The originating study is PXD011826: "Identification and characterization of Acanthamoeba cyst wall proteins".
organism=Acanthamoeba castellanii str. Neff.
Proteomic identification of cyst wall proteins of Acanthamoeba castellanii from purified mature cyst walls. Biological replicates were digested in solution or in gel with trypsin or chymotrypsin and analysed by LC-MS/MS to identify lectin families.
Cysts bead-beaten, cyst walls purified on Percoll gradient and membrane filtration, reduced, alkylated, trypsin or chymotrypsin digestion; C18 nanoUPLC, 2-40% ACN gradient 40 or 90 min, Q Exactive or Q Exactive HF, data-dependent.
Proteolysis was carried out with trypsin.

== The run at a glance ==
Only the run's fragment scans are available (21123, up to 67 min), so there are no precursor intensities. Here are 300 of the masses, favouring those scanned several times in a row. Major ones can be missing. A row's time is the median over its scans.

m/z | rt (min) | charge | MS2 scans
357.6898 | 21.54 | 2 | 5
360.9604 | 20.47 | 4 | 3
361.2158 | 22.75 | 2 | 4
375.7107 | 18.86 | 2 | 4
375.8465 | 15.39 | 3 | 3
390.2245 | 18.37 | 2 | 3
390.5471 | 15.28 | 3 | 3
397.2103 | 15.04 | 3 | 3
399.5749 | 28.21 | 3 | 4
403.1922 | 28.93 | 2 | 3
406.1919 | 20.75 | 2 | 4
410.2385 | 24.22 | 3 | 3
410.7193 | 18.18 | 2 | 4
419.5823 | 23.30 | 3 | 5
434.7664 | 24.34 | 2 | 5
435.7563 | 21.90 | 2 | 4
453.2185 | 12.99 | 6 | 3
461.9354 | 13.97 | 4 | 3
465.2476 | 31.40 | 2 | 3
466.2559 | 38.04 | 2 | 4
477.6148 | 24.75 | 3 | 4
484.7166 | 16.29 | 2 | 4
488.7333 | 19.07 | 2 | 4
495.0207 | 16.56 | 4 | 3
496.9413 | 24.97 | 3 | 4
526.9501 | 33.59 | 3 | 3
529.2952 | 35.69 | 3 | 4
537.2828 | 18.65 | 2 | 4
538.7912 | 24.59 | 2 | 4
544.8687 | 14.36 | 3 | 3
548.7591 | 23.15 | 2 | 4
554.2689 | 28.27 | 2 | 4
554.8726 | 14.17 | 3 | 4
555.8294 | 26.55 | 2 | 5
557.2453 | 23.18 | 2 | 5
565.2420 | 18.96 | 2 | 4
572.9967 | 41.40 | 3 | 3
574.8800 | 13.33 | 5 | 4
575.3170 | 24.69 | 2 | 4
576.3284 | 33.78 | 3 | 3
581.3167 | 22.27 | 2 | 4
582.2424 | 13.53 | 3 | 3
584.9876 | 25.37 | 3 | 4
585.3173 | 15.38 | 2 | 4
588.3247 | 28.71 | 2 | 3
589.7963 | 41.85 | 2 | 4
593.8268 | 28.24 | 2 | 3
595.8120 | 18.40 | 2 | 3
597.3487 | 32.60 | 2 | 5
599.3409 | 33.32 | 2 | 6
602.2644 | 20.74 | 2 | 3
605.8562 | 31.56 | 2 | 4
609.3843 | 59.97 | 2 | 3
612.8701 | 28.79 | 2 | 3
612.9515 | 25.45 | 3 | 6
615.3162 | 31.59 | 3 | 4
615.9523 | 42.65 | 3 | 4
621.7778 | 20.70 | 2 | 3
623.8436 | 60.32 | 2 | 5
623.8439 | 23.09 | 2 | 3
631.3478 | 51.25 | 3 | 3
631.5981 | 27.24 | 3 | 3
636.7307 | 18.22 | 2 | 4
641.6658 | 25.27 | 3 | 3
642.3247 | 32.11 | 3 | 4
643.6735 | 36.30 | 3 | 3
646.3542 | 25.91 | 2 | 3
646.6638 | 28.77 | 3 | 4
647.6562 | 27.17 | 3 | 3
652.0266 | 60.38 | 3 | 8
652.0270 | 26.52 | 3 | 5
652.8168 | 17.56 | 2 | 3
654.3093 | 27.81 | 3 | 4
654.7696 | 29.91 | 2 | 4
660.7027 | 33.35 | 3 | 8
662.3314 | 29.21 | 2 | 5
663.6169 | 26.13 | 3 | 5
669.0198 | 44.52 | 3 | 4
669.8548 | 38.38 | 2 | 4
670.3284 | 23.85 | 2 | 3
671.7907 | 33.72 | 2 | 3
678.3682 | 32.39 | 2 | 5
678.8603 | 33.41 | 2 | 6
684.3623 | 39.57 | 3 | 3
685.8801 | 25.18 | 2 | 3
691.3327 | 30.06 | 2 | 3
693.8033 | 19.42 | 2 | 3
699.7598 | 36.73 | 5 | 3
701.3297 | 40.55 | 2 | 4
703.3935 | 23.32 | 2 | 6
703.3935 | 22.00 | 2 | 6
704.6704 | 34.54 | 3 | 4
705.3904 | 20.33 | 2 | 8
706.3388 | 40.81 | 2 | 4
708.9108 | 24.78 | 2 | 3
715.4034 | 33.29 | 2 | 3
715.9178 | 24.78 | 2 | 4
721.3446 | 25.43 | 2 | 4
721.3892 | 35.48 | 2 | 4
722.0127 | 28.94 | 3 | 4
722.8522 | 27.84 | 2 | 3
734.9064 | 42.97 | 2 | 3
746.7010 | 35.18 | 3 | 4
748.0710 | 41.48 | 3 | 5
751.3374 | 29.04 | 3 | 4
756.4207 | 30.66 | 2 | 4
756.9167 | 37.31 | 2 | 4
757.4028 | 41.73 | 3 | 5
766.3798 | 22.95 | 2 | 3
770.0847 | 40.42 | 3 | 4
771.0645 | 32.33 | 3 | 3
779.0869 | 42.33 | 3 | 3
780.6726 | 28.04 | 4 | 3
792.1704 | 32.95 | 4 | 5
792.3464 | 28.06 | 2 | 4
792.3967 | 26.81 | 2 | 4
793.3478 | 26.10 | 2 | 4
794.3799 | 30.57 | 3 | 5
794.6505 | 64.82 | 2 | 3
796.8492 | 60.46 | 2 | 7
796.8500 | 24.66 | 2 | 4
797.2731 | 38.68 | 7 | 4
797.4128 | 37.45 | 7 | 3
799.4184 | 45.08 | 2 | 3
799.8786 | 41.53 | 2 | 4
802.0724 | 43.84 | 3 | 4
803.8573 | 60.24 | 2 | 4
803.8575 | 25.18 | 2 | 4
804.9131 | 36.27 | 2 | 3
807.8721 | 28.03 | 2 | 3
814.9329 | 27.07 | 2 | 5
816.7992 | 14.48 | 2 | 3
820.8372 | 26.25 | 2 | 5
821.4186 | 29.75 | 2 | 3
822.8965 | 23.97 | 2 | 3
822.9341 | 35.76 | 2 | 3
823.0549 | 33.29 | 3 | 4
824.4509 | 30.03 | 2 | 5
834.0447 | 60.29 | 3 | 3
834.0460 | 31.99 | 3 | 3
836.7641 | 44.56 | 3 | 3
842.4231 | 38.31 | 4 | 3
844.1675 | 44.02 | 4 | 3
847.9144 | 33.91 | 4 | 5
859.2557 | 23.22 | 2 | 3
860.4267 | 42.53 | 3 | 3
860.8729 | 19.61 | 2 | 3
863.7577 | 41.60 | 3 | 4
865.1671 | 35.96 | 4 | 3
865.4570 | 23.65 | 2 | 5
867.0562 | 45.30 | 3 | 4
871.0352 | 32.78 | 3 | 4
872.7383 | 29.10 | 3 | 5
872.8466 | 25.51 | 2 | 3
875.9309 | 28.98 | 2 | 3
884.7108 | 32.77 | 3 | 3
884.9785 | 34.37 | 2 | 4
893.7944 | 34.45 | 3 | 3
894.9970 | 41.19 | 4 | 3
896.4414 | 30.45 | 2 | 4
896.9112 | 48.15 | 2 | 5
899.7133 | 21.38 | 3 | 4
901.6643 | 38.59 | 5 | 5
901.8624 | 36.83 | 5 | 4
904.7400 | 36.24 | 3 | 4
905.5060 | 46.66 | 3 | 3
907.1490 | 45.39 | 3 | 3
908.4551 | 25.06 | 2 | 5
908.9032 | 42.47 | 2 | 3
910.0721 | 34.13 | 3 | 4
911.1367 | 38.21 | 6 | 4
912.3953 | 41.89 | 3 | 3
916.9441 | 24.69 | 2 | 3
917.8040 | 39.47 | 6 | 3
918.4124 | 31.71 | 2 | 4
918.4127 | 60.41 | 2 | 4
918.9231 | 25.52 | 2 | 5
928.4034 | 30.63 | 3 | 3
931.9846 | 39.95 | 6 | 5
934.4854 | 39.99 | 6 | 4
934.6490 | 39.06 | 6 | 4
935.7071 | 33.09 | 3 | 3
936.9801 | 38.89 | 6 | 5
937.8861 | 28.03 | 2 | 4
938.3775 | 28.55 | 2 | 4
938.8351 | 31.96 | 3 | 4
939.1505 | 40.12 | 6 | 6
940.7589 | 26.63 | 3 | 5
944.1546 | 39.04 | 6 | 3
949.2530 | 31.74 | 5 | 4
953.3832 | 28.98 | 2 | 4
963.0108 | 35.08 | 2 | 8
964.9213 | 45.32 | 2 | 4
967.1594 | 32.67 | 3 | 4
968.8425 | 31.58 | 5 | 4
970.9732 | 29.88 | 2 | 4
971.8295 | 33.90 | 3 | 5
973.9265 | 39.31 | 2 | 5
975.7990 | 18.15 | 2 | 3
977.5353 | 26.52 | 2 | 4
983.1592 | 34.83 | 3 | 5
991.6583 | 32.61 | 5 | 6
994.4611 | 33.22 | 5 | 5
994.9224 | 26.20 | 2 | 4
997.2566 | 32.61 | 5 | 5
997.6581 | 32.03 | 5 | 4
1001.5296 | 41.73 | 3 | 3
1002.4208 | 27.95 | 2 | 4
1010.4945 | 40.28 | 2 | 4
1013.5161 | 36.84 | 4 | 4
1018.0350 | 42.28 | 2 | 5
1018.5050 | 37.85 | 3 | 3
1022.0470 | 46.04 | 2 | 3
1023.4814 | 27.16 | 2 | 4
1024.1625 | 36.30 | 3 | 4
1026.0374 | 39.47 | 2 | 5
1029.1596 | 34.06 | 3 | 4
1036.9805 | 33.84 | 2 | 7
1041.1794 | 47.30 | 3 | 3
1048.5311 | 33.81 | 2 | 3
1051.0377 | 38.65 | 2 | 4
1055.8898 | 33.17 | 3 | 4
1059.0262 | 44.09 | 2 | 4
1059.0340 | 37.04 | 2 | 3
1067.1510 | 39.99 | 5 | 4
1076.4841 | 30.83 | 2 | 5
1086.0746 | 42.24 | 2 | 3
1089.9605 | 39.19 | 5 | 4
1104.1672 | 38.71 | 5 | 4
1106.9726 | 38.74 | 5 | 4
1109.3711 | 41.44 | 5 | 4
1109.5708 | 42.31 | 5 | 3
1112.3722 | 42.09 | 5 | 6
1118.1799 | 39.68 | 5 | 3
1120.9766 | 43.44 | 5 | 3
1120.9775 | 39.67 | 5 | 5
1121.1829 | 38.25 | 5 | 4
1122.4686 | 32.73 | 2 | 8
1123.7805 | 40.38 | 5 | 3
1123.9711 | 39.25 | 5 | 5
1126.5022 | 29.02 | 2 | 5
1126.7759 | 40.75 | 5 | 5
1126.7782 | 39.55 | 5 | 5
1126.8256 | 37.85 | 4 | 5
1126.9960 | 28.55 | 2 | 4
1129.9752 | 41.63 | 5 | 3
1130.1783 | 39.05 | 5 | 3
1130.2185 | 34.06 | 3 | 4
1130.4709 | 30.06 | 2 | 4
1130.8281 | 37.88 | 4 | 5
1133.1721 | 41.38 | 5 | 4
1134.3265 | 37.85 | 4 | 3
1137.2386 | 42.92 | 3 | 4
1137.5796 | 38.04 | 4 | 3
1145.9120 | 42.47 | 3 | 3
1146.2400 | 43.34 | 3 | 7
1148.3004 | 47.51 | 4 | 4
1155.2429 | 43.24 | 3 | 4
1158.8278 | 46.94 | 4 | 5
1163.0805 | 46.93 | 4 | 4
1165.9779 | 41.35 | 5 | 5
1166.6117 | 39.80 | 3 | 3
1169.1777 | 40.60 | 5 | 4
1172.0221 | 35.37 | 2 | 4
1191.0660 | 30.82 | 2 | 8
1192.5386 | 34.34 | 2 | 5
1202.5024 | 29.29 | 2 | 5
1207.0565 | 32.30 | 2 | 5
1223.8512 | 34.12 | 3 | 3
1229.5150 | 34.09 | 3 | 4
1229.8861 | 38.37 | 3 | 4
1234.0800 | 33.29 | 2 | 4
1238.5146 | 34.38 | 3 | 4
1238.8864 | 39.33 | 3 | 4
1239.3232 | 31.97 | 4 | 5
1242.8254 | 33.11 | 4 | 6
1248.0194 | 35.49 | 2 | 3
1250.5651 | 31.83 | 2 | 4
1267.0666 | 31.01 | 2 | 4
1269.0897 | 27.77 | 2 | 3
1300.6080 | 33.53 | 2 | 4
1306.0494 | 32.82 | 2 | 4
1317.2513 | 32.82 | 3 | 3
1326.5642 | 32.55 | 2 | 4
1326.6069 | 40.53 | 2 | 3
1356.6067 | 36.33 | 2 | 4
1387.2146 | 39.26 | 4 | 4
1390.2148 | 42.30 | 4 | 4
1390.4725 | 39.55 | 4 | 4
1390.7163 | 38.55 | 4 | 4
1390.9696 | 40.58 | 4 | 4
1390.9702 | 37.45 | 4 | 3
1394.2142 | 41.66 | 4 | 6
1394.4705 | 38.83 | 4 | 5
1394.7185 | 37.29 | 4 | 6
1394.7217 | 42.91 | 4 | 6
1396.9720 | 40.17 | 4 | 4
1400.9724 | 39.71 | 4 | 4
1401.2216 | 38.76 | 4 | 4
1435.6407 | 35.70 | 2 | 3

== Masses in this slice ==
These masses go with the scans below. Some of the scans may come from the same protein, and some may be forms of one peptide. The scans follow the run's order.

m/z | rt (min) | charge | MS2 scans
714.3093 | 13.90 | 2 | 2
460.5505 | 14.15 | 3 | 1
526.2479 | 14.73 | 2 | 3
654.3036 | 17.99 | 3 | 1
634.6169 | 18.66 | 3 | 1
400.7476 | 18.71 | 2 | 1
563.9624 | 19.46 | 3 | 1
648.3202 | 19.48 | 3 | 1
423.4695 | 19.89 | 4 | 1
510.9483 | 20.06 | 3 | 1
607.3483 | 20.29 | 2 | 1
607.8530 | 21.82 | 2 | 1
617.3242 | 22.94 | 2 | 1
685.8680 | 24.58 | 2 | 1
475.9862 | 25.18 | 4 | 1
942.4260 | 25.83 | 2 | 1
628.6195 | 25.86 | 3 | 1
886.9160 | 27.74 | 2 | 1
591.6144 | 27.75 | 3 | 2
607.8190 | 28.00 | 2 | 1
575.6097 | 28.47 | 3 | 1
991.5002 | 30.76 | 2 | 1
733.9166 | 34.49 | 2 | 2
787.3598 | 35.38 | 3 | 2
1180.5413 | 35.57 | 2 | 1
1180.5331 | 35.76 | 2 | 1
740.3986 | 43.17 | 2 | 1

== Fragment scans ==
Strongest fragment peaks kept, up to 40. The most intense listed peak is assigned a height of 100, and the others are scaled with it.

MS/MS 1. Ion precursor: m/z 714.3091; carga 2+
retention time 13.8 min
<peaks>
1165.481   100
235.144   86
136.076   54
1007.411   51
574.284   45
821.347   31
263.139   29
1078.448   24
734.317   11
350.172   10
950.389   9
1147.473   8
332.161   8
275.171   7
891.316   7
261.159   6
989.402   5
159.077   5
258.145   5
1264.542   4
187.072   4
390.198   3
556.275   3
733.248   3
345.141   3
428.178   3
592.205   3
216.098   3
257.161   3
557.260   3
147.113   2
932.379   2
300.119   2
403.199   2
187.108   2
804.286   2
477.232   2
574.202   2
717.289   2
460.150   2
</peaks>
Hits:
  YVSAGESC[+57.0215]PSDQK | 99%
From: IgA-specific serine endopeptidase (ACA1_188350, L8GSH0)
Fragment ions:
147.113 y1
275.171 y2
390.198 y3
477.232 y4
574.284 y5
734.317 y6
821.347 y7
950.389 y8
1007.411 y9
1078.448 y10
1165.481 y11
1264.542 y12
263.139 b2
350.172 b3
257.161 y2-H2O
258.145 y2-NH3
556.275 y5-H2O
557.260 y5-NH3
717.289 y6-NH3
932.379 y8-H2O
989.402 y9-H2O
1147.473 y11-H2O
332.161 b3-H2O
403.199 b4-H2O
235.144 a2
159.077 int(SA)
187.072 int(GE)
187.108 int(VS)
216.098 int(SAG)
300.119 int(PSD)
345.141 int(SAGE)
428.178 int(PSDQ)
460.150 int(C[+57.0215]PSD)
136.076 imm(Y)

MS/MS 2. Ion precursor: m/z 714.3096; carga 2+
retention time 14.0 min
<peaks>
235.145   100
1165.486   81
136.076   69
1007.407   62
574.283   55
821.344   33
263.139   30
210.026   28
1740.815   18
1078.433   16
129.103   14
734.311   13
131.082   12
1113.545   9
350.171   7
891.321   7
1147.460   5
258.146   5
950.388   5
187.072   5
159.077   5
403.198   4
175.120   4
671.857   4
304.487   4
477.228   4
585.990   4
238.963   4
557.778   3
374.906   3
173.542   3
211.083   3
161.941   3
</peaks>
The same precursor as scan 1 and at about the same time. Recurring here: that scan's y4, y5, y6, y7, y8, y9, y10 and y11.
Hits:
  YVSAGESC[+57.0215]PSDQK | 99%
From: IgA-specific serine endopeptidase (ACA1_188350, L8GSH0)
Fragment ions:
477.228 y4
574.283 y5
734.311 y6
821.344 y7
950.388 y8
1007.407 y9
1078.433 y10
1165.486 y11
263.139 b2
350.171 b3
129.103 y1-H2O
258.146 y2-NH3
1147.460 y11-H2O
403.198 b4-H2O
235.145 a2
131.082 int(SA-CO)
159.077 int(SA)
187.072 int(GE)
136.076 imm(Y)

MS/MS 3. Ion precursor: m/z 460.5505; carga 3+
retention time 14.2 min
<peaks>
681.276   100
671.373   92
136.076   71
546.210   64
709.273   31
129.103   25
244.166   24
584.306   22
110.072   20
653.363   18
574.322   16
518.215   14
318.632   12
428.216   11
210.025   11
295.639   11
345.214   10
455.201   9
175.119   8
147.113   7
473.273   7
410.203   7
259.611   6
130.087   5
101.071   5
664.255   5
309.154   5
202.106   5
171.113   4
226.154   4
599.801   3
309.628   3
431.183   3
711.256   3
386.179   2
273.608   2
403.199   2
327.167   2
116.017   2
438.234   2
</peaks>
Hits:
  DGRGC[+57.0215]YPTQTPK | 99%
From: IgA-specific serine endopeptidase (ACA1_188350, L8GSH0)
Fragment ions:
147.113 y1
244.166 y2
345.214 y3
473.273 y4
574.322 y5
671.373 y6
403.199 y10^3
386.179 b4
546.210 b5
273.608 b5^2
709.273 b6
518.215 b9^2
129.103 y1-H2O
130.087 y1-NH3
226.154 y2-H2O
653.363 y6-H2O
681.276 a6
309.154 int(PTQ-H2O)
327.167 int(PTQ)
428.216 int(PTQT)
431.183 int(GRGC[+57.0215])
101.071 imm(Q)
136.076 imm(Y)

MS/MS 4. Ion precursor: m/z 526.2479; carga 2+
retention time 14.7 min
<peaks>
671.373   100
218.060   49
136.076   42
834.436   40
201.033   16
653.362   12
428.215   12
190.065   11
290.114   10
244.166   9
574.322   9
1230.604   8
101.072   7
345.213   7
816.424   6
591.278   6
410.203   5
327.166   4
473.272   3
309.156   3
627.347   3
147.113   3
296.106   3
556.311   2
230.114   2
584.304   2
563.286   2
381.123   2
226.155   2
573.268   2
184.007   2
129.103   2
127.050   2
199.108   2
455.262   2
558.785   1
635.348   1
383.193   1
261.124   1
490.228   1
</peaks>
Relative to scan 3, the neutral mass is about 328.15 Da lighter. Shared peaks include scan 3's y1, y2, y3, y4, y5 and y6. Moved by the same mass: scan 3's b5 to 218.060 (b2 here), b6 to 381.123 (b3 here).
Hits:
  GC[+57.0215]YPTQTPK | 99%
From: IgA-specific serine endopeptidase (ACA1_188350, L8GSH0)
Fragment ions:
147.113 y1
244.166 y2
345.213 y3
473.272 y4
574.322 y5
671.373 y6
834.436 y7
218.060 b2
381.123 b3
129.103 y1-H2O
226.155 y2-H2O
455.262 y4-H2O
556.311 y5-H2O
653.362 y6-H2O
816.424 y7-H2O
190.065 a2
199.108 int(PT)
230.114 int(TQ)
261.124 int(YP)
309.156 int(PTQ-H2O)
327.166 int(PTQ)
428.215 int(PTQT)
490.228 int(YPTQ)
101.072 imm(Q)
136.076 imm(Y)

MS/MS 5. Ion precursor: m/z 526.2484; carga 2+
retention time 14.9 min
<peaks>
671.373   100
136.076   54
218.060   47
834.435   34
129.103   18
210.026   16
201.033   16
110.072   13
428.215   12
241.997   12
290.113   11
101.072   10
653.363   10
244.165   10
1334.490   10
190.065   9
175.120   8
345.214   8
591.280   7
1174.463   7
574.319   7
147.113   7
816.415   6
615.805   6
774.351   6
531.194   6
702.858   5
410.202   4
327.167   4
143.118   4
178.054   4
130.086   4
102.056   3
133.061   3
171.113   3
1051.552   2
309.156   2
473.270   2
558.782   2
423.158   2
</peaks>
The same precursor as scan 4 and at about the same time. The peaks in common include scan 4's b2, y1, y2, y3, y4, y5, y6 and y7.
Hits:
  GC[+57.0215]YPTQTPK | 99%
From: IgA-specific serine endopeptidase (ACA1_188350, L8GSH0)
Fragment ions:
147.113 y1
244.165 y2
345.214 y3
473.270 y4
574.319 y5
671.373 y6
834.435 y7
218.060 b2
129.103 y1-H2O
130.086 y1-NH3
653.363 y6-H2O
190.065 a2
309.156 int(PTQ-H2O)
327.167 int(PTQ)
428.215 int(PTQT)
101.072 imm(Q)
136.076 imm(Y)

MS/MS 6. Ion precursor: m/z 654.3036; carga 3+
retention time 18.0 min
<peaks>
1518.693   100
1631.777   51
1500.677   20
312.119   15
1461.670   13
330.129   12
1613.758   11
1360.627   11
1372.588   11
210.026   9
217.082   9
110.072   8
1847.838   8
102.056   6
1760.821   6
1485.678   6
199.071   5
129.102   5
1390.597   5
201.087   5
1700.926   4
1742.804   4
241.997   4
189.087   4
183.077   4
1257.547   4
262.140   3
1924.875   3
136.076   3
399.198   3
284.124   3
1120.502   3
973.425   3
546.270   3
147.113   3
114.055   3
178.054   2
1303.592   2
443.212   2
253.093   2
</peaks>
Hits:
  [+42.0106]-ASEIGTGSQRQEEFHDK | 99%
From: Cupin 2 domain containing protein (ACA1_069000, L8HFU0)
Fragment ions:
147.113 y1
262.140 y2
399.198 y3
546.270 y4
1303.592 y10
1360.627 y11
1461.670 y12
1518.693 y13
1631.777 y14
1760.821 y15
1847.838 y16
114.055 b1
201.087 b2
330.129 b3
443.212 b4
129.102 y1-H2O
1500.677 y13-H2O
1613.758 y14-H2O
1742.804 y15-H2O
183.077 b2-H2O
312.119 b3-H2O
189.087 int(SE-CO)
199.071 int(SE-H2O)
217.082 int(SE)
253.093 int(HD)
102.056 imm(E)
110.072 imm(H)

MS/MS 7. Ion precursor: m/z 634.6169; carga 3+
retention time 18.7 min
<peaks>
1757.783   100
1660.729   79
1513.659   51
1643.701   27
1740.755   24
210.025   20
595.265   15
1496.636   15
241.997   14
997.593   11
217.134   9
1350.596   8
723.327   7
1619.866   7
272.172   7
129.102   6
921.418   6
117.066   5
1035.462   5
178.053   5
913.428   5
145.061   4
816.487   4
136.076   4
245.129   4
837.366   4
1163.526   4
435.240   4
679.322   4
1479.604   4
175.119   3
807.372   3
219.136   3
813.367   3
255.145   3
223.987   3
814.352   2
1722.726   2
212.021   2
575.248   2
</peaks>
Hits:
  GSPFYRDQNNQC[+57.0215]YPR | 99%
From: IgA-specific serine endopeptidase (ACA1_188350, L8GSH0)
Fragment ions:
175.119 y1
272.172 y2
435.240 y3
595.265 y4
723.327 y5
837.366 y6
1350.596 y10
1513.659 y11
1660.729 y12
1757.783 y13
145.061 b2
255.145 y2-NH3
1496.636 y11-NH3
1643.701 y12-NH3
1740.755 y13-NH3
117.066 a2
217.134 int(PF-CO)
245.129 int(PF)
679.322 int(PFYRD)
136.076 imm(Y)

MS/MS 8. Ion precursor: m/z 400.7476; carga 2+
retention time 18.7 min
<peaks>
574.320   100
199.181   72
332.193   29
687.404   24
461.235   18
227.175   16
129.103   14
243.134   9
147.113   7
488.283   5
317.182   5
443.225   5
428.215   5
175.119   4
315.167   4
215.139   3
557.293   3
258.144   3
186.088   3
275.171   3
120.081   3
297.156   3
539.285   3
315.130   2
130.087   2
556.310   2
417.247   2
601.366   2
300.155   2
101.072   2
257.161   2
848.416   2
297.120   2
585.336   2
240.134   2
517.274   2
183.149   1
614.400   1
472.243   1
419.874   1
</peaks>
Hits:
  LLLEGQK | 99%
From: Cupin 2 domain containing protein (ACA1_069000, L8HFU0)
Fragment ions:
147.113 y1
275.171 y2
332.193 y3
461.235 y4
574.320 y5
687.404 y6
227.175 b2
129.103 y1-H2O
130.087 y1-NH3
257.161 y2-H2O
258.144 y2-NH3
315.167 y3-NH3
443.225 y4-H2O
556.310 y5-H2O
557.293 y5-NH3
199.181 a2
186.088 int(GQ)
215.139 int(LE-CO)
243.134 int(LE)
297.120 int(EGQ-H2O)
300.155 int(LEG)
315.130 int(EGQ)
428.215 int(LEGQ)
101.072 imm(Q)

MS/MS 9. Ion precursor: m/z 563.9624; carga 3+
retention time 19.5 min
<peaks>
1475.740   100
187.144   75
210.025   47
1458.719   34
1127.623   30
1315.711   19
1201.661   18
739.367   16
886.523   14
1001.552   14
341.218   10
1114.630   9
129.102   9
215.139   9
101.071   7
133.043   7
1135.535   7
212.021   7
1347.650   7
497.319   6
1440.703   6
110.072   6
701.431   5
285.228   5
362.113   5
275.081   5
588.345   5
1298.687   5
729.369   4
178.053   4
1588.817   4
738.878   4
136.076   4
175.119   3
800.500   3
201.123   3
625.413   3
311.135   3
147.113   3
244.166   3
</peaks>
Hits:
  TIC[+57.0215]NSLDFNKRPPK | 99%
From: Uncharacterized protein (ACA1_076190, L8GNG8)
Fragment ions:
147.113 y1
244.166 y2
341.218 y3
497.319 y4
625.413 y5
886.523 y7
1001.552 y8
1114.630 y9
1201.661 y10
1315.711 y11
1475.740 y12
1588.817 y13
215.139 b2
129.102 y1-H2O
1298.687 y11-NH3
1458.719 y12-NH3
729.369 y12-H2O^2
187.144 a2
201.123 int(SL)
275.081 int(C[+57.0215]N)
362.113 int(C[+57.0215]NS)
133.043 imm(C(cam))

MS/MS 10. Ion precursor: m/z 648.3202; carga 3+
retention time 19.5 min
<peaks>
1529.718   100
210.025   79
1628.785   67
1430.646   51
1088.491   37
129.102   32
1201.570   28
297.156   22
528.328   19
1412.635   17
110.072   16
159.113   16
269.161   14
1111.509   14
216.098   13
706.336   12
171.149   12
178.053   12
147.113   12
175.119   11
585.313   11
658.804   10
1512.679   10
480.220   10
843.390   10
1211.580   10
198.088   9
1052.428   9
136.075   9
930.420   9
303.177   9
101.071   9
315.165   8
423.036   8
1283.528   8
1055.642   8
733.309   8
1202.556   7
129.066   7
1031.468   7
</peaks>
Hits:
  GASVVVNDLGTSHTGEGAGSK | 99%
From: Hydroxysteroid dehydrogenase, putative (ACA1_063620, L8GYL0)
Fragment ions:
147.113 y1
706.336 y8
843.390 y9
930.420 y10
1031.468 y11
1088.491 y12
1201.570 y13
658.804 y14^2
1430.646 y15
1529.718 y16
1628.785 y17
129.066 b2
216.098 b3
315.165 b4
129.102 y1-H2O
1412.635 y15-H2O
1512.679 y16-NH3
198.088 b3-H2O
297.156 b4-H2O
101.071 a2
110.072 imm(H)

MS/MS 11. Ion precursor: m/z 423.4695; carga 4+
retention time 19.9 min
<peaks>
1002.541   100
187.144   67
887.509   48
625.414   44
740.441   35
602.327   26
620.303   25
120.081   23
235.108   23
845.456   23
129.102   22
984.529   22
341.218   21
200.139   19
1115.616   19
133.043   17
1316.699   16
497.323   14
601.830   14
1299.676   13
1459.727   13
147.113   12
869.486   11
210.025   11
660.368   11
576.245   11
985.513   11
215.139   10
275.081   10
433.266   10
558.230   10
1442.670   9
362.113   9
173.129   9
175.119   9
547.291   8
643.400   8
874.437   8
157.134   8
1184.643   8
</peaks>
Relative to scan 9, the neutral mass is about 0.98 Da heavier. The peaks in common include scan 9's b2, y1, y3, y4 and y5. Moved by the same mass: that scan's y7 to 887.509, y8 to 1002.541, y9 to 1115.616, y11 to 1316.699.
Hits:
  TIC[+57.0215]NSLDFN[+0.9840]KRPPK | 99%
From: Uncharacterized protein (ACA1_076190, L8GNG8)
Fragment ions:
147.113 y1
341.218 y3
497.323 y4
625.414 y5
740.441 y6
887.509 y7
1002.541 y8
1115.616 y9
601.830 y10^2
1316.699 y11
215.139 b2
576.245 b5
129.102 y1-H2O
984.529 y8-H2O
985.513 y8-NH3
1184.643 y10-H2O
1299.676 y11-NH3
558.230 b5-H2O
187.144 a2
275.081 int(C[+57.0215]N)
362.113 int(C[+57.0215]NS)
120.081 imm(F)
133.043 imm(C(cam))

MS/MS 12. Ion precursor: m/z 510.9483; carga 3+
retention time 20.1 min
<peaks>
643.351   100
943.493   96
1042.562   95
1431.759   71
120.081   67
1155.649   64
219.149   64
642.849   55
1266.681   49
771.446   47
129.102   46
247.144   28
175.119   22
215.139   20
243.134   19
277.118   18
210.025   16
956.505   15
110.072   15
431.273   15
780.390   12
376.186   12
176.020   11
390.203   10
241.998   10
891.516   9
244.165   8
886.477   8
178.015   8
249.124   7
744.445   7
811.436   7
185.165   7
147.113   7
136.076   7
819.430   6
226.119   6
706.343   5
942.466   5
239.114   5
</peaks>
Hits:
  VFELVGDKPDQKR | 99%
From: Domain found in if2b/if5 domain containing protein (ACA1_200190, L8H3B3)
Fragment ions:
175.119 y1
431.273 y3
643.351 y5
771.446 y6
886.477 y7
943.493 y8
1042.562 y9
1155.649 y10
642.849 y11^2
1431.759 y12
247.144 b2
376.186 b3
1266.681 y11-H2O
219.149 a2
215.139 int(EL-CO)
243.134 int(EL)
249.124 int(FE-CO)
277.118 int(FE)
390.203 int(FEL)
120.081 imm(F)

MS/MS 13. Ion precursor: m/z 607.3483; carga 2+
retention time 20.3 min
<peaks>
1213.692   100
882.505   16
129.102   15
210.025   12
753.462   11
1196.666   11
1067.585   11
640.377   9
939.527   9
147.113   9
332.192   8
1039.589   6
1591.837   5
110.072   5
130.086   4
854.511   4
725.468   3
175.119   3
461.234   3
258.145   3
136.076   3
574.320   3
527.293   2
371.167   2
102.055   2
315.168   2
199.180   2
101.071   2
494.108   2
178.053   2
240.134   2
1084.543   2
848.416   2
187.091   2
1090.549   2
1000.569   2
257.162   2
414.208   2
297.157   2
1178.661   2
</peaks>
Against scan 8, the neutral mass is about 413.20 Da heavier. Recurring here: that scan's y1, y3, y4 and y5. Moved by the same mass: that scan's b2 to 640.377 (b6 here).
Hits:
  GRAELLLEGQK | 99%
From: Cupin 2 domain containing protein (ACA1_069000, L8HFU0)
Fragment ions:
147.113 y1
332.192 y3
461.234 y4
574.320 y5
1000.569 y9
414.208 b4
527.293 b5
640.377 b6
753.462 b7
882.505 b8
939.527 b9
1067.585 b10
129.102 y1-H2O
130.086 y1-NH3
257.162 y2-H2O
258.145 y2-NH3
315.168 y3-NH3
725.468 a7
854.511 a8
1039.589 a10
1213.692 precursor
101.071 imm(Q)
102.055 imm(E)

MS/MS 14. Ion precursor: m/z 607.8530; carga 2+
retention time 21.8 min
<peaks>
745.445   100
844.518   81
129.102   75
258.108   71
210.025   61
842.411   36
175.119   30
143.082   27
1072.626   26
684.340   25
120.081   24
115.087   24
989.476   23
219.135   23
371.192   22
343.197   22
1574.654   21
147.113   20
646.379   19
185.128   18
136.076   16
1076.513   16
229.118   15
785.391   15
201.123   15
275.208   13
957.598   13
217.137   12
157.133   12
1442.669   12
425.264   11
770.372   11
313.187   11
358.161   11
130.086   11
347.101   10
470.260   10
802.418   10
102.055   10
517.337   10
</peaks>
Hits:
  AADLVVEEIKK | 99%
From: Hydroxysteroid dehydrogenase, putative (ACA1_063620, L8GYL0)
Fragment ions:
147.113 y1
275.208 y2
517.337 y4
646.379 y5
745.445 y6
844.518 y7
957.598 y8
1072.626 y9
143.082 b2
258.108 b3
371.192 b4
470.260 b5
129.102 y1-H2O
130.086 y1-NH3
115.087 a2
343.197 a4
201.123 int(DL-CO)
229.118 int(DL)
358.161 int(VEE)
102.055 imm(E)

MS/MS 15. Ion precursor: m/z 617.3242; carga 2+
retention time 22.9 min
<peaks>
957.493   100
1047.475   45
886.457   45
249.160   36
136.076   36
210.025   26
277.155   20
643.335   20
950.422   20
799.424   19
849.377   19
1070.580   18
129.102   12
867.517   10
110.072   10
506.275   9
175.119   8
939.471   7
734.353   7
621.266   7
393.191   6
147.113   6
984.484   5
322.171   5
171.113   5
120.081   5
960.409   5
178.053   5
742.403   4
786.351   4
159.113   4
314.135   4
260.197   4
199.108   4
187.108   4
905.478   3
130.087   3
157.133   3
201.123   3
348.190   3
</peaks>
Hits:
  YLASGVHLSMR | 99%
From: Cupin 2 domain containing protein (ACA1_069000, L8HFU0)
Fragment ions:
175.119 y1
393.191 y3
506.275 y4
643.335 y5
322.171 y5^2
742.403 y6
799.424 y7
886.457 y8
957.493 y9
1070.580 y10
277.155 b2
348.190 b3
249.160 a2
201.123 int(LS)
110.072 imm(H)
136.076 imm(Y)

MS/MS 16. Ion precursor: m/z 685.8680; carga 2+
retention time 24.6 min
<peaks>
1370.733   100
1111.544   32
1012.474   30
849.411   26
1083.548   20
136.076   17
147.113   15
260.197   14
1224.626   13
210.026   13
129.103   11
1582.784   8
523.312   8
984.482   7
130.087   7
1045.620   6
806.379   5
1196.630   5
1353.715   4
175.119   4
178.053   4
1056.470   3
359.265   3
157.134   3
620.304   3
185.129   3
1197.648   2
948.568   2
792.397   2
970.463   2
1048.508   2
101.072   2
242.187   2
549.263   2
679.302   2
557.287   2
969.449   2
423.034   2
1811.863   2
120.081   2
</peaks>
Hits:
  REYETLGYVLK | 99%
From: Cupin 2 domain containing protein (ACA1_069000, L8HFU0)
Fragment ions:
147.113 y1
260.197 y2
359.265 y3
679.302 b5
849.411 b7
1012.474 b8
1111.544 b9
1224.626 b10
129.103 y1-H2O
130.087 y1-NH3
242.187 y2-H2O
1196.630 y10-H2O
984.482 a8
1083.548 a9
1370.733 precursor
136.076 imm(Y)

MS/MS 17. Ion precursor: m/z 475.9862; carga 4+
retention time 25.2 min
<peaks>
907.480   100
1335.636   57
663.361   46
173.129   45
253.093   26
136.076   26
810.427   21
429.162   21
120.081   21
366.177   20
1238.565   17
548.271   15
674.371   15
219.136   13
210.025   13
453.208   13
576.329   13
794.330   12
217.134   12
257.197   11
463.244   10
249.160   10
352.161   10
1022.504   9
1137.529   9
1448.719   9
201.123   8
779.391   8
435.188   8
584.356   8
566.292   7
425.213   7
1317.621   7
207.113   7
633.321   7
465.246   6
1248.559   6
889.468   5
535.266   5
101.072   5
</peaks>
Hits:
  TVDHLPTDDPFSLC[+57.0215]RK | 99%
From: Uncharacterized protein (ACA1_076190, L8GNG8)
Fragment ions:
463.244 y3
576.329 y4
663.361 y5
810.427 y6
907.480 y7
1022.504 y8
1137.529 y9
1335.636 y11
1448.719 y12
201.123 b2
453.208 b4
566.292 b5
1238.565 b11
889.468 y7-H2O
1317.621 y11-H2O
173.129 a2
425.213 a4
253.093 int(DH)
352.161 int(VDH)
366.177 int(DHL)
429.162 int(PTDD)
465.246 int(VDHL)
120.081 imm(F)

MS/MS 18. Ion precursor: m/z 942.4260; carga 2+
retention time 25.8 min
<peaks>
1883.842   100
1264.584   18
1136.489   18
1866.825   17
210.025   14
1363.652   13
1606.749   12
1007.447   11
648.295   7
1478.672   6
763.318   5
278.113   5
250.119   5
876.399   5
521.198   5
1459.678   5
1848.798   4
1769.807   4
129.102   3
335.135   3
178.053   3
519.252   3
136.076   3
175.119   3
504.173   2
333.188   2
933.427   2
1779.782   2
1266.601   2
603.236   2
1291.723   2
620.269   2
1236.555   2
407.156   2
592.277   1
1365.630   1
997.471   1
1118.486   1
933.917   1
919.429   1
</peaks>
Hits:
  NYGADVKEMIDEGESAR | 99%
From: Uncharacterized protein (ACA1_076190, L8GNG8)
Fragment ions:
175.119 y1
333.188 y3
519.252 y5
648.295 y6
763.318 y7
876.399 y8
1007.447 y9
1136.489 y10
1264.584 y11
1363.652 y12
1478.672 y13
1606.749 y15
1769.807 y16
278.113 b2
335.135 b3
521.198 b5
620.269 b6
1236.555 b11
1118.486 y10-H2O
504.173 b5-NH3
603.236 b6-NH3
250.119 a2
592.277 a6
933.427 precursor-H2O^2
933.917 precursor-NH3^2
1883.842 precursor
407.156 int(YGAD)
136.076 imm(Y)

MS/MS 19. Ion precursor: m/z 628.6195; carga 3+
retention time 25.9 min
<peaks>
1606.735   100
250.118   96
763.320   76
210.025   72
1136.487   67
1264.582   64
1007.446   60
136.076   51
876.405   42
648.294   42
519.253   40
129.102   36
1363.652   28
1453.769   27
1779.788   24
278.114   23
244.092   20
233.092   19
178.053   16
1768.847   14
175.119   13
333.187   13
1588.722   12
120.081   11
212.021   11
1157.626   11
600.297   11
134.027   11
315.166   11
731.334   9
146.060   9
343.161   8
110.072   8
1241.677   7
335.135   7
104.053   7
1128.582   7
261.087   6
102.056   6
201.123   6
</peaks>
Same neutral mass as scan 18, at another charge and at about the same time. Recurring here: that scan's y6, y7, y8, y9, y10, y11, y12 and y15.
Hits:
  NYGADVKEMIDEGESAR | 99%
From: Uncharacterized protein (ACA1_076190, L8GNG8)
Fragment ions:
175.119 y1
333.187 y3
519.253 y5
648.294 y6
763.320 y7
876.405 y8
1007.446 y9
1136.487 y10
1264.582 y11
1363.652 y12
1606.735 y15
278.114 b2
335.135 b3
1588.722 y15-H2O
261.087 b2-NH3
731.334 b7-NH3
250.118 a2
244.092 int(GAD)
343.161 int(GADV)
102.056 imm(E)
104.053 imm(M)
136.076 imm(Y)

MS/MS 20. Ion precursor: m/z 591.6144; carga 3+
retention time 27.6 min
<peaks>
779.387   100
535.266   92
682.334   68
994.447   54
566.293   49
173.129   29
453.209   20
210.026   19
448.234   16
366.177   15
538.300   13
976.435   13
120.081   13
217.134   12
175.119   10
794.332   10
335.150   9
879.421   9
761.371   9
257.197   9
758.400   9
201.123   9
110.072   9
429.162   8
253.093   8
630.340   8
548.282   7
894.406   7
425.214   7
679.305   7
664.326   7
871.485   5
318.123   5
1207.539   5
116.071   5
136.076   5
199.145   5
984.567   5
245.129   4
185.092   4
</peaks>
Relative to scan 17, the neutral mass is about 128.09 Da lighter. The peaks in common include scan 17's b2, b4 and b5. Moved by the same mass: that scan's y3 to 335.150 (y2 here), y4 to 448.234 (y3 here), y5 to 535.266 (y4 here), y6 to 682.334 (y5 here), y7 to 779.387 (y6 here).
Hits:
  TVDHLPTDDPFSLC[+57.0215]R | 99%
From: Uncharacterized protein (ACA1_076190, L8GNG8)
Fragment ions:
175.119 y1
335.150 y2
448.234 y3
535.266 y4
682.334 y5
779.387 y6
894.406 y7
1207.539 y10
201.123 b2
453.209 b4
566.293 b5
879.421 b8
994.447 b9
318.123 y2-NH3
664.326 y5-H2O
761.371 y6-H2O
548.282 b5-H2O
976.435 b9-H2O
173.129 a2
425.214 a4
538.300 a5
217.134 int(PF-CO)
245.129 int(PF)
253.093 int(DH)
366.177 int(DHL)
429.162 int(PTDD)
110.072 imm(H)
120.081 imm(F)

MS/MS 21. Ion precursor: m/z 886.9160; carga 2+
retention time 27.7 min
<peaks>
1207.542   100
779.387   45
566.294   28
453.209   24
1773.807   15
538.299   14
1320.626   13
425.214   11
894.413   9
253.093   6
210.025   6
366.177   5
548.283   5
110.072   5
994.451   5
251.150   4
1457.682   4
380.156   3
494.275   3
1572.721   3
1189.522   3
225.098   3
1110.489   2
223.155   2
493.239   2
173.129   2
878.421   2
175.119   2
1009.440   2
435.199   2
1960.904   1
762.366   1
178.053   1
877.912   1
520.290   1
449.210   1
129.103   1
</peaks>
Same neutral mass as scan 20, in a different charge state and at about the same time. Shared peaks include scan 20's b4, b5, b9, y1, y6, y7 and y10.
Hits:
  TVDHLPTDDPFSLC[+57.0215]R | 99%
From: Uncharacterized protein (ACA1_076190, L8GNG8)
Fragment ions:
175.119 y1
779.387 y6
894.413 y7
1009.440 y8
1110.489 y9
1207.542 y10
1320.626 y11
1457.682 y12
1572.721 y13
453.209 b4
566.294 b5
994.451 b9
762.366 y6-NH3
1189.522 y10-H2O
435.199 b4-H2O
548.283 b5-H2O
173.129 a2
425.214 a4
538.299 a5
877.912 precursor-H2O^2
223.155 int(HL-CO)
225.098 int(DH-CO)
251.150 int(HL)
253.093 int(DH)
366.177 int(DHL)
110.072 imm(H)
878.421 precursor-H2O^2 M+1

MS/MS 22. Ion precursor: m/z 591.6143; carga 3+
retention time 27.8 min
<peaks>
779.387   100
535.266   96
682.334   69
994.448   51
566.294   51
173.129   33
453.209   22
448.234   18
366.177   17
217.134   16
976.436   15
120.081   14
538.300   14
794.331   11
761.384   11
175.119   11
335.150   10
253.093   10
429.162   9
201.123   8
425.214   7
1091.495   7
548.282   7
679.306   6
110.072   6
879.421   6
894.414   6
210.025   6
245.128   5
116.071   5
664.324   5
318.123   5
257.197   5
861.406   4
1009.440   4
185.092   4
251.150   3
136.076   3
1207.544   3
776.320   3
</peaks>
Same precursor as scan 20 and at about the same time. The peaks in common include that scan's y1, y2, y3, y4, y5, y6, y7 and y10.
Hits:
  TVDHLPTDDPFSLC[+57.0215]R | 99%
From: Uncharacterized protein (ACA1_076190, L8GNG8)
Fragment ions:
175.119 y1
335.150 y2
448.234 y3
535.266 y4
682.334 y5
779.387 y6
894.414 y7
1009.440 y8
1207.544 y10
201.123 b2
453.209 b4
566.294 b5
879.421 b8
994.448 b9
1091.495 b10
318.123 y2-NH3
664.324 y5-H2O
761.384 y6-H2O
548.282 b5-H2O
861.406 b8-H2O
976.436 b9-H2O
173.129 a2
425.214 a4
538.300 a5
217.134 int(PF-CO)
245.128 int(PF)
251.150 int(HL)
253.093 int(DH)
366.177 int(DHL)
429.162 int(PTDD)
110.072 imm(H)
120.081 imm(F)

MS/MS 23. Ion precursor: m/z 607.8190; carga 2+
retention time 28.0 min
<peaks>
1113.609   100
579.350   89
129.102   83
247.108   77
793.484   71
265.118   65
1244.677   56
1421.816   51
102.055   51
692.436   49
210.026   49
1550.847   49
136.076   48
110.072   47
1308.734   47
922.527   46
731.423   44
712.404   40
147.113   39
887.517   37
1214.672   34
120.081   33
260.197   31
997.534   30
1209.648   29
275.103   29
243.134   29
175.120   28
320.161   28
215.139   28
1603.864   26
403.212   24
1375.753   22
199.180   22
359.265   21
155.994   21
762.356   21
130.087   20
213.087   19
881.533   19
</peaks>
Compared with scan 16, the neutral mass is about 156.10 Da lighter. Shared peaks include that scan's y1, y2 and y3.
Hits:
  EYETLGYVLK | 99%
From: Cupin 2 domain containing protein (ACA1_069000, L8HFU0)
Fragment ions:
147.113 y1
260.197 y2
359.265 y3
579.350 y5
692.436 y6
793.484 y7
922.527 y8
129.102 y1-H2O
130.087 y1-NH3
275.103 b2-H2O
102.055 a1
265.118 a2
320.161 int(GYV)
136.076 imm(Y)
Apparently also in the isolation window: LRELAEVADKHLVEITTPEGVSIKPMR/5 at m/z 607.14, with y1 175.120, y3 403.212, b6 712.404, y6 731.423, y8 887.517, b9 997.534, y10 1113.609

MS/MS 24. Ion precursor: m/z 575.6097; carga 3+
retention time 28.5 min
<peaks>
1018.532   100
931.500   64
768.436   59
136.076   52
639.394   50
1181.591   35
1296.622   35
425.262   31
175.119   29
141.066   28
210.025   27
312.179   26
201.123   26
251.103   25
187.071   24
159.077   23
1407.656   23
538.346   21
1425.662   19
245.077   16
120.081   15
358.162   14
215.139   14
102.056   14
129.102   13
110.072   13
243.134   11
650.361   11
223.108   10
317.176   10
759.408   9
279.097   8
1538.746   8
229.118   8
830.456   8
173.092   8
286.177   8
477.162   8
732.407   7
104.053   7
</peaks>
Hits:
  ADIEDYSYETLLHR | 99%
From: Domain found in if2b/if5 domain containing protein (ACA1_200190, L8H3B3)
Fragment ions:
175.119 y1
312.179 y2
425.262 y3
538.346 y4
639.394 y5
768.436 y6
931.500 y7
1018.532 y8
1181.591 y9
1296.622 y10
1425.662 y11
1538.746 y12
187.071 b2
1407.656 y11-H2O
159.077 a2
201.123 int(DI-CO)
215.139 int(TL)
223.108 int(YS-CO)
229.118 int(DI)
243.134 int(IE)
245.077 int(ED)
251.103 int(YS)
279.097 int(DY)
358.162 int(DIE)
102.056 imm(E)
110.072 imm(H)
136.076 imm(Y)

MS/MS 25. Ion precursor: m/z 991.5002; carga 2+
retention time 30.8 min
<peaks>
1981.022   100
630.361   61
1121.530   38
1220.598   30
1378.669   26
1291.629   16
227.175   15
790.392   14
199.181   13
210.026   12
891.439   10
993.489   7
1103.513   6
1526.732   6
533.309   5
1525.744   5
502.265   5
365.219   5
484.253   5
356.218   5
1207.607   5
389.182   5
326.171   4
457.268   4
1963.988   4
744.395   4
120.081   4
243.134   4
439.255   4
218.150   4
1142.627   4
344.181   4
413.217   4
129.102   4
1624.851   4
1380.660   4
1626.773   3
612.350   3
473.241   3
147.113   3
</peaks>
Hits:
  ILETFSAVETTC[+57.0215]PPAFAK | 99%
From: Cupin 2 domain containing protein (ACA1_069000, L8HFU0)
Fragment ions:
147.113 y1
218.150 y2
365.219 y3
533.309 y5
630.361 y6
790.392 y7
891.439 y8
1121.530 y10
1220.598 y11
1291.629 y12
1378.669 y13
1525.744 y14
1626.773 y15
227.175 b2
356.218 b3
457.268 b4
129.102 y1-H2O
1103.513 y10-H2O
439.255 b4-H2O
744.395 b7-H2O
199.181 a2
243.134 int(LE)
326.171 int(LET-H2O)
344.181 int(LET)
413.217 int(PPAF)
484.253 int(PPAFA)
120.081 imm(F)

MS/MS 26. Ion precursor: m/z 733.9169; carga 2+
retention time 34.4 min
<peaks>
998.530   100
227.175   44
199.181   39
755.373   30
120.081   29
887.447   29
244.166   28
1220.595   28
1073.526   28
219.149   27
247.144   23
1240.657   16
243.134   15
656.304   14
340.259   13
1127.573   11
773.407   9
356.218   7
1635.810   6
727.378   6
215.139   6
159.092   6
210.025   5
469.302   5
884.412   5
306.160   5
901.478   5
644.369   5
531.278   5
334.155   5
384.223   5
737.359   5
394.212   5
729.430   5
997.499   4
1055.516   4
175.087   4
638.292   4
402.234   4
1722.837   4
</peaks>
Hits:
  LILEPGDSWLVPK | 99%
From: Cupin 2 domain containing protein (ACA1_069000, L8HFU0)
Fragment ions:
244.166 y2
729.430 y6
901.478 y8
998.530 y9
1127.573 y10
1240.657 y11
227.175 b2
340.259 b3
469.302 b4
199.181 a2
215.139 int(LE-CO)
243.134 int(LE)
356.218 int(ILE)
656.304 int(PGDSWL)
159.092 imm(W)
Apparently also in the isolation window: VFFWNELEGTPK/2 at m/z 733.87, with b2 247.144, b3 394.212, y4 402.234, y5 531.278, y7 773.407, y8 887.447, y9 1073.526, y10 1220.595

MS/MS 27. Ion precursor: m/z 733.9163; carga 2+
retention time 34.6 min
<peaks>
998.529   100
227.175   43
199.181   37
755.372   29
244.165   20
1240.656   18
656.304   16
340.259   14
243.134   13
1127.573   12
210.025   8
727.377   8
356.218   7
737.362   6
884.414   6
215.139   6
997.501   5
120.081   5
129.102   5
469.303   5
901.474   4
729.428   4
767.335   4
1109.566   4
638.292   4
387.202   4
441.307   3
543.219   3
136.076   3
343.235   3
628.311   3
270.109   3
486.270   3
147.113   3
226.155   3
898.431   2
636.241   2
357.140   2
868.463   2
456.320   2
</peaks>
The same precursor as scan 26 and at about the same time. Shared peaks include scan 26's b3, b4, y2, y6, y8, y9, y10 and y11.
Hits:
  LILEPGDSWLVPK | 99%
From: Cupin 2 domain containing protein (ACA1_069000, L8HFU0)
Fragment ions:
147.113 y1
244.165 y2
343.235 y3
456.320 y4
729.428 y6
901.474 y8
998.529 y9
1127.573 y10
1240.656 y11
227.175 b2
340.259 b3
469.303 b4
129.102 y1-H2O
226.155 y2-H2O
1109.566 y10-H2O
199.181 a2
441.307 a4
215.139 int(LE-CO)
243.134 int(LE)
270.109 int(PGD)
356.218 int(ILE)
357.140 int(PGDS)
387.202 int(SWL)
486.270 int(SWLV)
543.219 int(PGDSW)
656.304 int(PGDSWL)

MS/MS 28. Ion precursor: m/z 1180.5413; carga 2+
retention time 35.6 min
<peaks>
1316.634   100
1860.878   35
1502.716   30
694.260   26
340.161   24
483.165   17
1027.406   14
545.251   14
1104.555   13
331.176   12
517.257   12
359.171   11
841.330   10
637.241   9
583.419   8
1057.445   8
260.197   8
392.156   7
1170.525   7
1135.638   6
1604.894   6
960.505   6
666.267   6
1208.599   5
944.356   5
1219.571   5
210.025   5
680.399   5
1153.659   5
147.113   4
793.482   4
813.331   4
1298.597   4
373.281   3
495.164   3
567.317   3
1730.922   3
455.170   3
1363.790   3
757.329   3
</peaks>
Hits:
  QGGPC[+57.0215]PGGFWPDGSGC[+57.0215]C[+57.0215]PLIIK | 90%
From: IgA-specific serine endopeptidase (ACA1_188350, L8GSH0)
Fragment ions:
147.113 y1
260.197 y2
373.281 y3
583.419 y5
960.505 y8
1104.555 y10
1219.571 y11
1316.634 y12
1502.716 y13
1860.878 y17
340.161 b4
483.165 b5-NH3
637.241 b7-NH3
694.260 b8-NH3
841.330 b9-NH3
1027.406 b10-NH3
359.171 int(PGGF)
545.251 int(PGGFW)

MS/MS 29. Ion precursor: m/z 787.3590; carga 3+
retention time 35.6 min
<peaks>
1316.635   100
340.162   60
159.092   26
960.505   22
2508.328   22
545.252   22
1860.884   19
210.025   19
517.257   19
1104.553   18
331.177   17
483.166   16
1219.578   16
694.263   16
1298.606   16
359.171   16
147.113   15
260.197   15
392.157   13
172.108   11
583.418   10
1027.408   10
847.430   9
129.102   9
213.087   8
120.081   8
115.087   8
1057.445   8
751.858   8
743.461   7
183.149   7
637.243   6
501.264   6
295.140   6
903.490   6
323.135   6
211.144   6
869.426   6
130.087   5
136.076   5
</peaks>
Same neutral mass as scan 28, at another charge and at about the same time. The peaks in common include scan 28's y1, y2, y5, y8, y10, y11, y12 and y17.
Hits:
  QGGPC[+57.0215]PGGFWPDGSGC[+57.0215]C[+57.0215]PLIIK | 99%
From: IgA-specific serine endopeptidase (ACA1_188350, L8GSH0)
Fragment ions:
147.113 y1
260.197 y2
583.418 y5
743.461 y6
903.490 y7
960.505 y8
1104.553 y10
1219.578 y11
1316.635 y12
751.858 y13^2
1860.884 y17
340.162 b4
129.102 y1-H2O
130.087 y1-NH3
1298.606 y12-H2O
323.135 b4-NH3
483.166 b5-NH3
637.243 b7-NH3
694.263 b8-NH3
1027.408 b10-NH3
183.149 int(PL-CO)
211.144 int(PL)
213.087 int(PD)
359.171 int(PGGF)
545.252 int(PGGFW)
120.081 imm(F)
159.092 imm(W)

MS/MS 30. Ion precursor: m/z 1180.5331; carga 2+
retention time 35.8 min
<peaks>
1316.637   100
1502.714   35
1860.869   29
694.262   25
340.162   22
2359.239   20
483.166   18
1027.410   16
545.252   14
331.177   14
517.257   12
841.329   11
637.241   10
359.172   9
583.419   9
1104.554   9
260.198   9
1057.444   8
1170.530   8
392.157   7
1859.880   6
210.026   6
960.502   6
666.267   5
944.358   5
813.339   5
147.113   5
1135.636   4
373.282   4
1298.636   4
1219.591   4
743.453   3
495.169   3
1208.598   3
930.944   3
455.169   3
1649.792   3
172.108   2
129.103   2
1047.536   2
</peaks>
Same neutral mass as scan 29, in a different charge state and at about the same time. The peaks in common include that scan's y2, y5, y6, y8, y10, y11, y12 and y17.
Hits:
  QGGPC[+57.0215]PGGFWPDGSGC[+57.0215]C[+57.0215]PLIIK | 99%
From: IgA-specific serine endopeptidase (ACA1_188350, L8GSH0)
Fragment ions:
147.113 y1
260.198 y2
373.282 y3
583.419 y5
743.453 y6
960.502 y8
1047.536 y9
1104.554 y10
1219.591 y11
1316.637 y12
1502.714 y13
1649.792 y14
1860.869 y17
930.944 y17^2
340.162 b4
129.103 y1-H2O
1298.636 y12-H2O
483.166 b5-NH3
637.241 b7-NH3
694.262 b8-NH3
841.329 b9-NH3
1027.410 b10-NH3
359.172 int(PGGF)
545.252 int(PGGFW)

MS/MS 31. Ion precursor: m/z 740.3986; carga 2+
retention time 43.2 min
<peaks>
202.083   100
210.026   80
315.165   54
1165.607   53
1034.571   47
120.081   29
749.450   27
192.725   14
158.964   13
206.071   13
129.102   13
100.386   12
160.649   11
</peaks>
Hits:
  SNLMDAVSFVLGVK | 90%
From: Structural maintenance of chromosomes protein (ACA1_155700, L8H1I6)
Fragment ions:
749.450 y7
1034.571 y10
1165.607 y11
202.083 b2
315.165 b3
129.102 y1-H2O
120.081 imm(F)

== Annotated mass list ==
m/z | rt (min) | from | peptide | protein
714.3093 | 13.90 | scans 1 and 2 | YVSAGESC[+57.0215]PSDQK | IgA-specific serine endopeptidase (L8GSH0)
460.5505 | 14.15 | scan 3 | DGRGC[+57.0215]YPTQTPK | IgA-specific serine endopeptidase (L8GSH0)
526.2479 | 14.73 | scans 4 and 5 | GC[+57.0215]YPTQTPK | IgA-specific serine endopeptidase (L8GSH0)
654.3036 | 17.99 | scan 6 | [+42.0106]-ASEIGTGSQRQEEFHDK | Cupin 2 domain containing protein (L8HFU0)
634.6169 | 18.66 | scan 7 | GSPFYRDQNNQC[+57.0215]YPR | IgA-specific serine endopeptidase (L8GSH0)
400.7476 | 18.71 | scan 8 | LLLEGQK | Cupin 2 domain containing protein (L8HFU0)
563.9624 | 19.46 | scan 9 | TIC[+57.0215]NSLDFNKRPPK | Uncharacterized protein (L8GNG8)
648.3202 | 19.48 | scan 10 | GASVVVNDLGTSHTGEGAGSK | Hydroxysteroid dehydrogenase, putative (L8GYL0)
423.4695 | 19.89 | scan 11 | TIC[+57.0215]NSLDFN[+0.9840]KRPPK | Uncharacterized protein (L8GNG8)
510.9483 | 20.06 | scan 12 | VFELVGDKPDQKR | Domain found in if2b/if5 domain containing protein (L8H3B3)
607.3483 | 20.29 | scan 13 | GRAELLLEGQK | Cupin 2 domain containing protein (L8HFU0)
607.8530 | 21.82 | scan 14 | AADLVVEEIKK | Hydroxysteroid dehydrogenase, putative (L8GYL0)
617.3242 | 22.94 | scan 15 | YLASGVHLSMR | Cupin 2 domain containing protein (L8HFU0)
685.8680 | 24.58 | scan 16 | REYETLGYVLK | Cupin 2 domain containing protein (L8HFU0)
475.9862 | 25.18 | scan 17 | TVDHLPTDDPFSLC[+57.0215]RK | Uncharacterized protein (L8GNG8)
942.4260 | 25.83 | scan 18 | NYGADVKEMIDEGESAR | Uncharacterized protein (L8GNG8)
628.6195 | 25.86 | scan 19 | NYGADVKEMIDEGESAR | Uncharacterized protein (L8GNG8)
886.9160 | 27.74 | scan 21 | TVDHLPTDDPFSLC[+57.0215]R | Uncharacterized protein (L8GNG8)
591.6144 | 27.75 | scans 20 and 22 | TVDHLPTDDPFSLC[+57.0215]R | Uncharacterized protein (L8GNG8)
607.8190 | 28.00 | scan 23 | EYETLGYVLK | Cupin 2 domain containing protein (L8HFU0)
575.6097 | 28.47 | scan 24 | ADIEDYSYETLLHR | Domain found in if2b/if5 domain containing protein (L8H3B3)
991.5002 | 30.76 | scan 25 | ILETFSAVETTC[+57.0215]PPAFAK | Cupin 2 domain containing protein (L8HFU0)
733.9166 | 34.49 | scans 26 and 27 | LILEPGDSWLVPK | Cupin 2 domain containing protein (L8HFU0)
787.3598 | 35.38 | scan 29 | QGGPC[+57.0215]PGGFWPDGSGC[+57.0215]C[+57.0215]PLIIK | IgA-specific serine endopeptidase (L8GSH0)
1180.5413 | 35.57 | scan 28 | QGGPC[+57.0215]PGGFWPDGSGC[+57.0215]C[+57.0215]PLIIK | IgA-specific serine endopeptidase (L8GSH0)
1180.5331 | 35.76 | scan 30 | QGGPC[+57.0215]PGGFWPDGSGC[+57.0215]C[+57.0215]PLIIK | IgA-specific serine endopeptidase (L8GSH0)
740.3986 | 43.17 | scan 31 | SNLMDAVSFVLGVK | Structural maintenance of chromosomes protein (L8H1I6)

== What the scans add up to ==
- Scans 1, 2, 3, 4, 5, 7, 28, 29 and 30: 5 peptides of IgA-specific serine endopeptidase (ACA1_188350, L8GSH0). These scans cover residues 24-60, 74-86 and 453-464 of its 530 residues.
- Scans 6, 8, 13, 15, 16, 23, 25, 26 and 27: 8 peptides of Cupin 2 domain containing protein (ACA1_069000, L8HFU0). These scans cover residues 2-18, 37-47, 62-96 and 104-121 of its 127 residues.
- Scans 9, 11, 17, 18, 19, 20, 21 and 22: 4 peptides of Uncharacterized protein (ACA1_076190, L8GNG8). These scans cover residues 18-33 and 74-104 of its 120 residues.
- Scans 10 and 14: 2 peptides of Hydroxysteroid dehydrogenase, putative (ACA1_063620, L8GYL0). These scans cover residues 33-64 of its 693 residues.
- Scans 12 and 24: 2 peptides of Domain found in if2b/if5 domain containing protein (ACA1_200190, L8H3B3). These scans cover residues 64-90 of its 220 residues.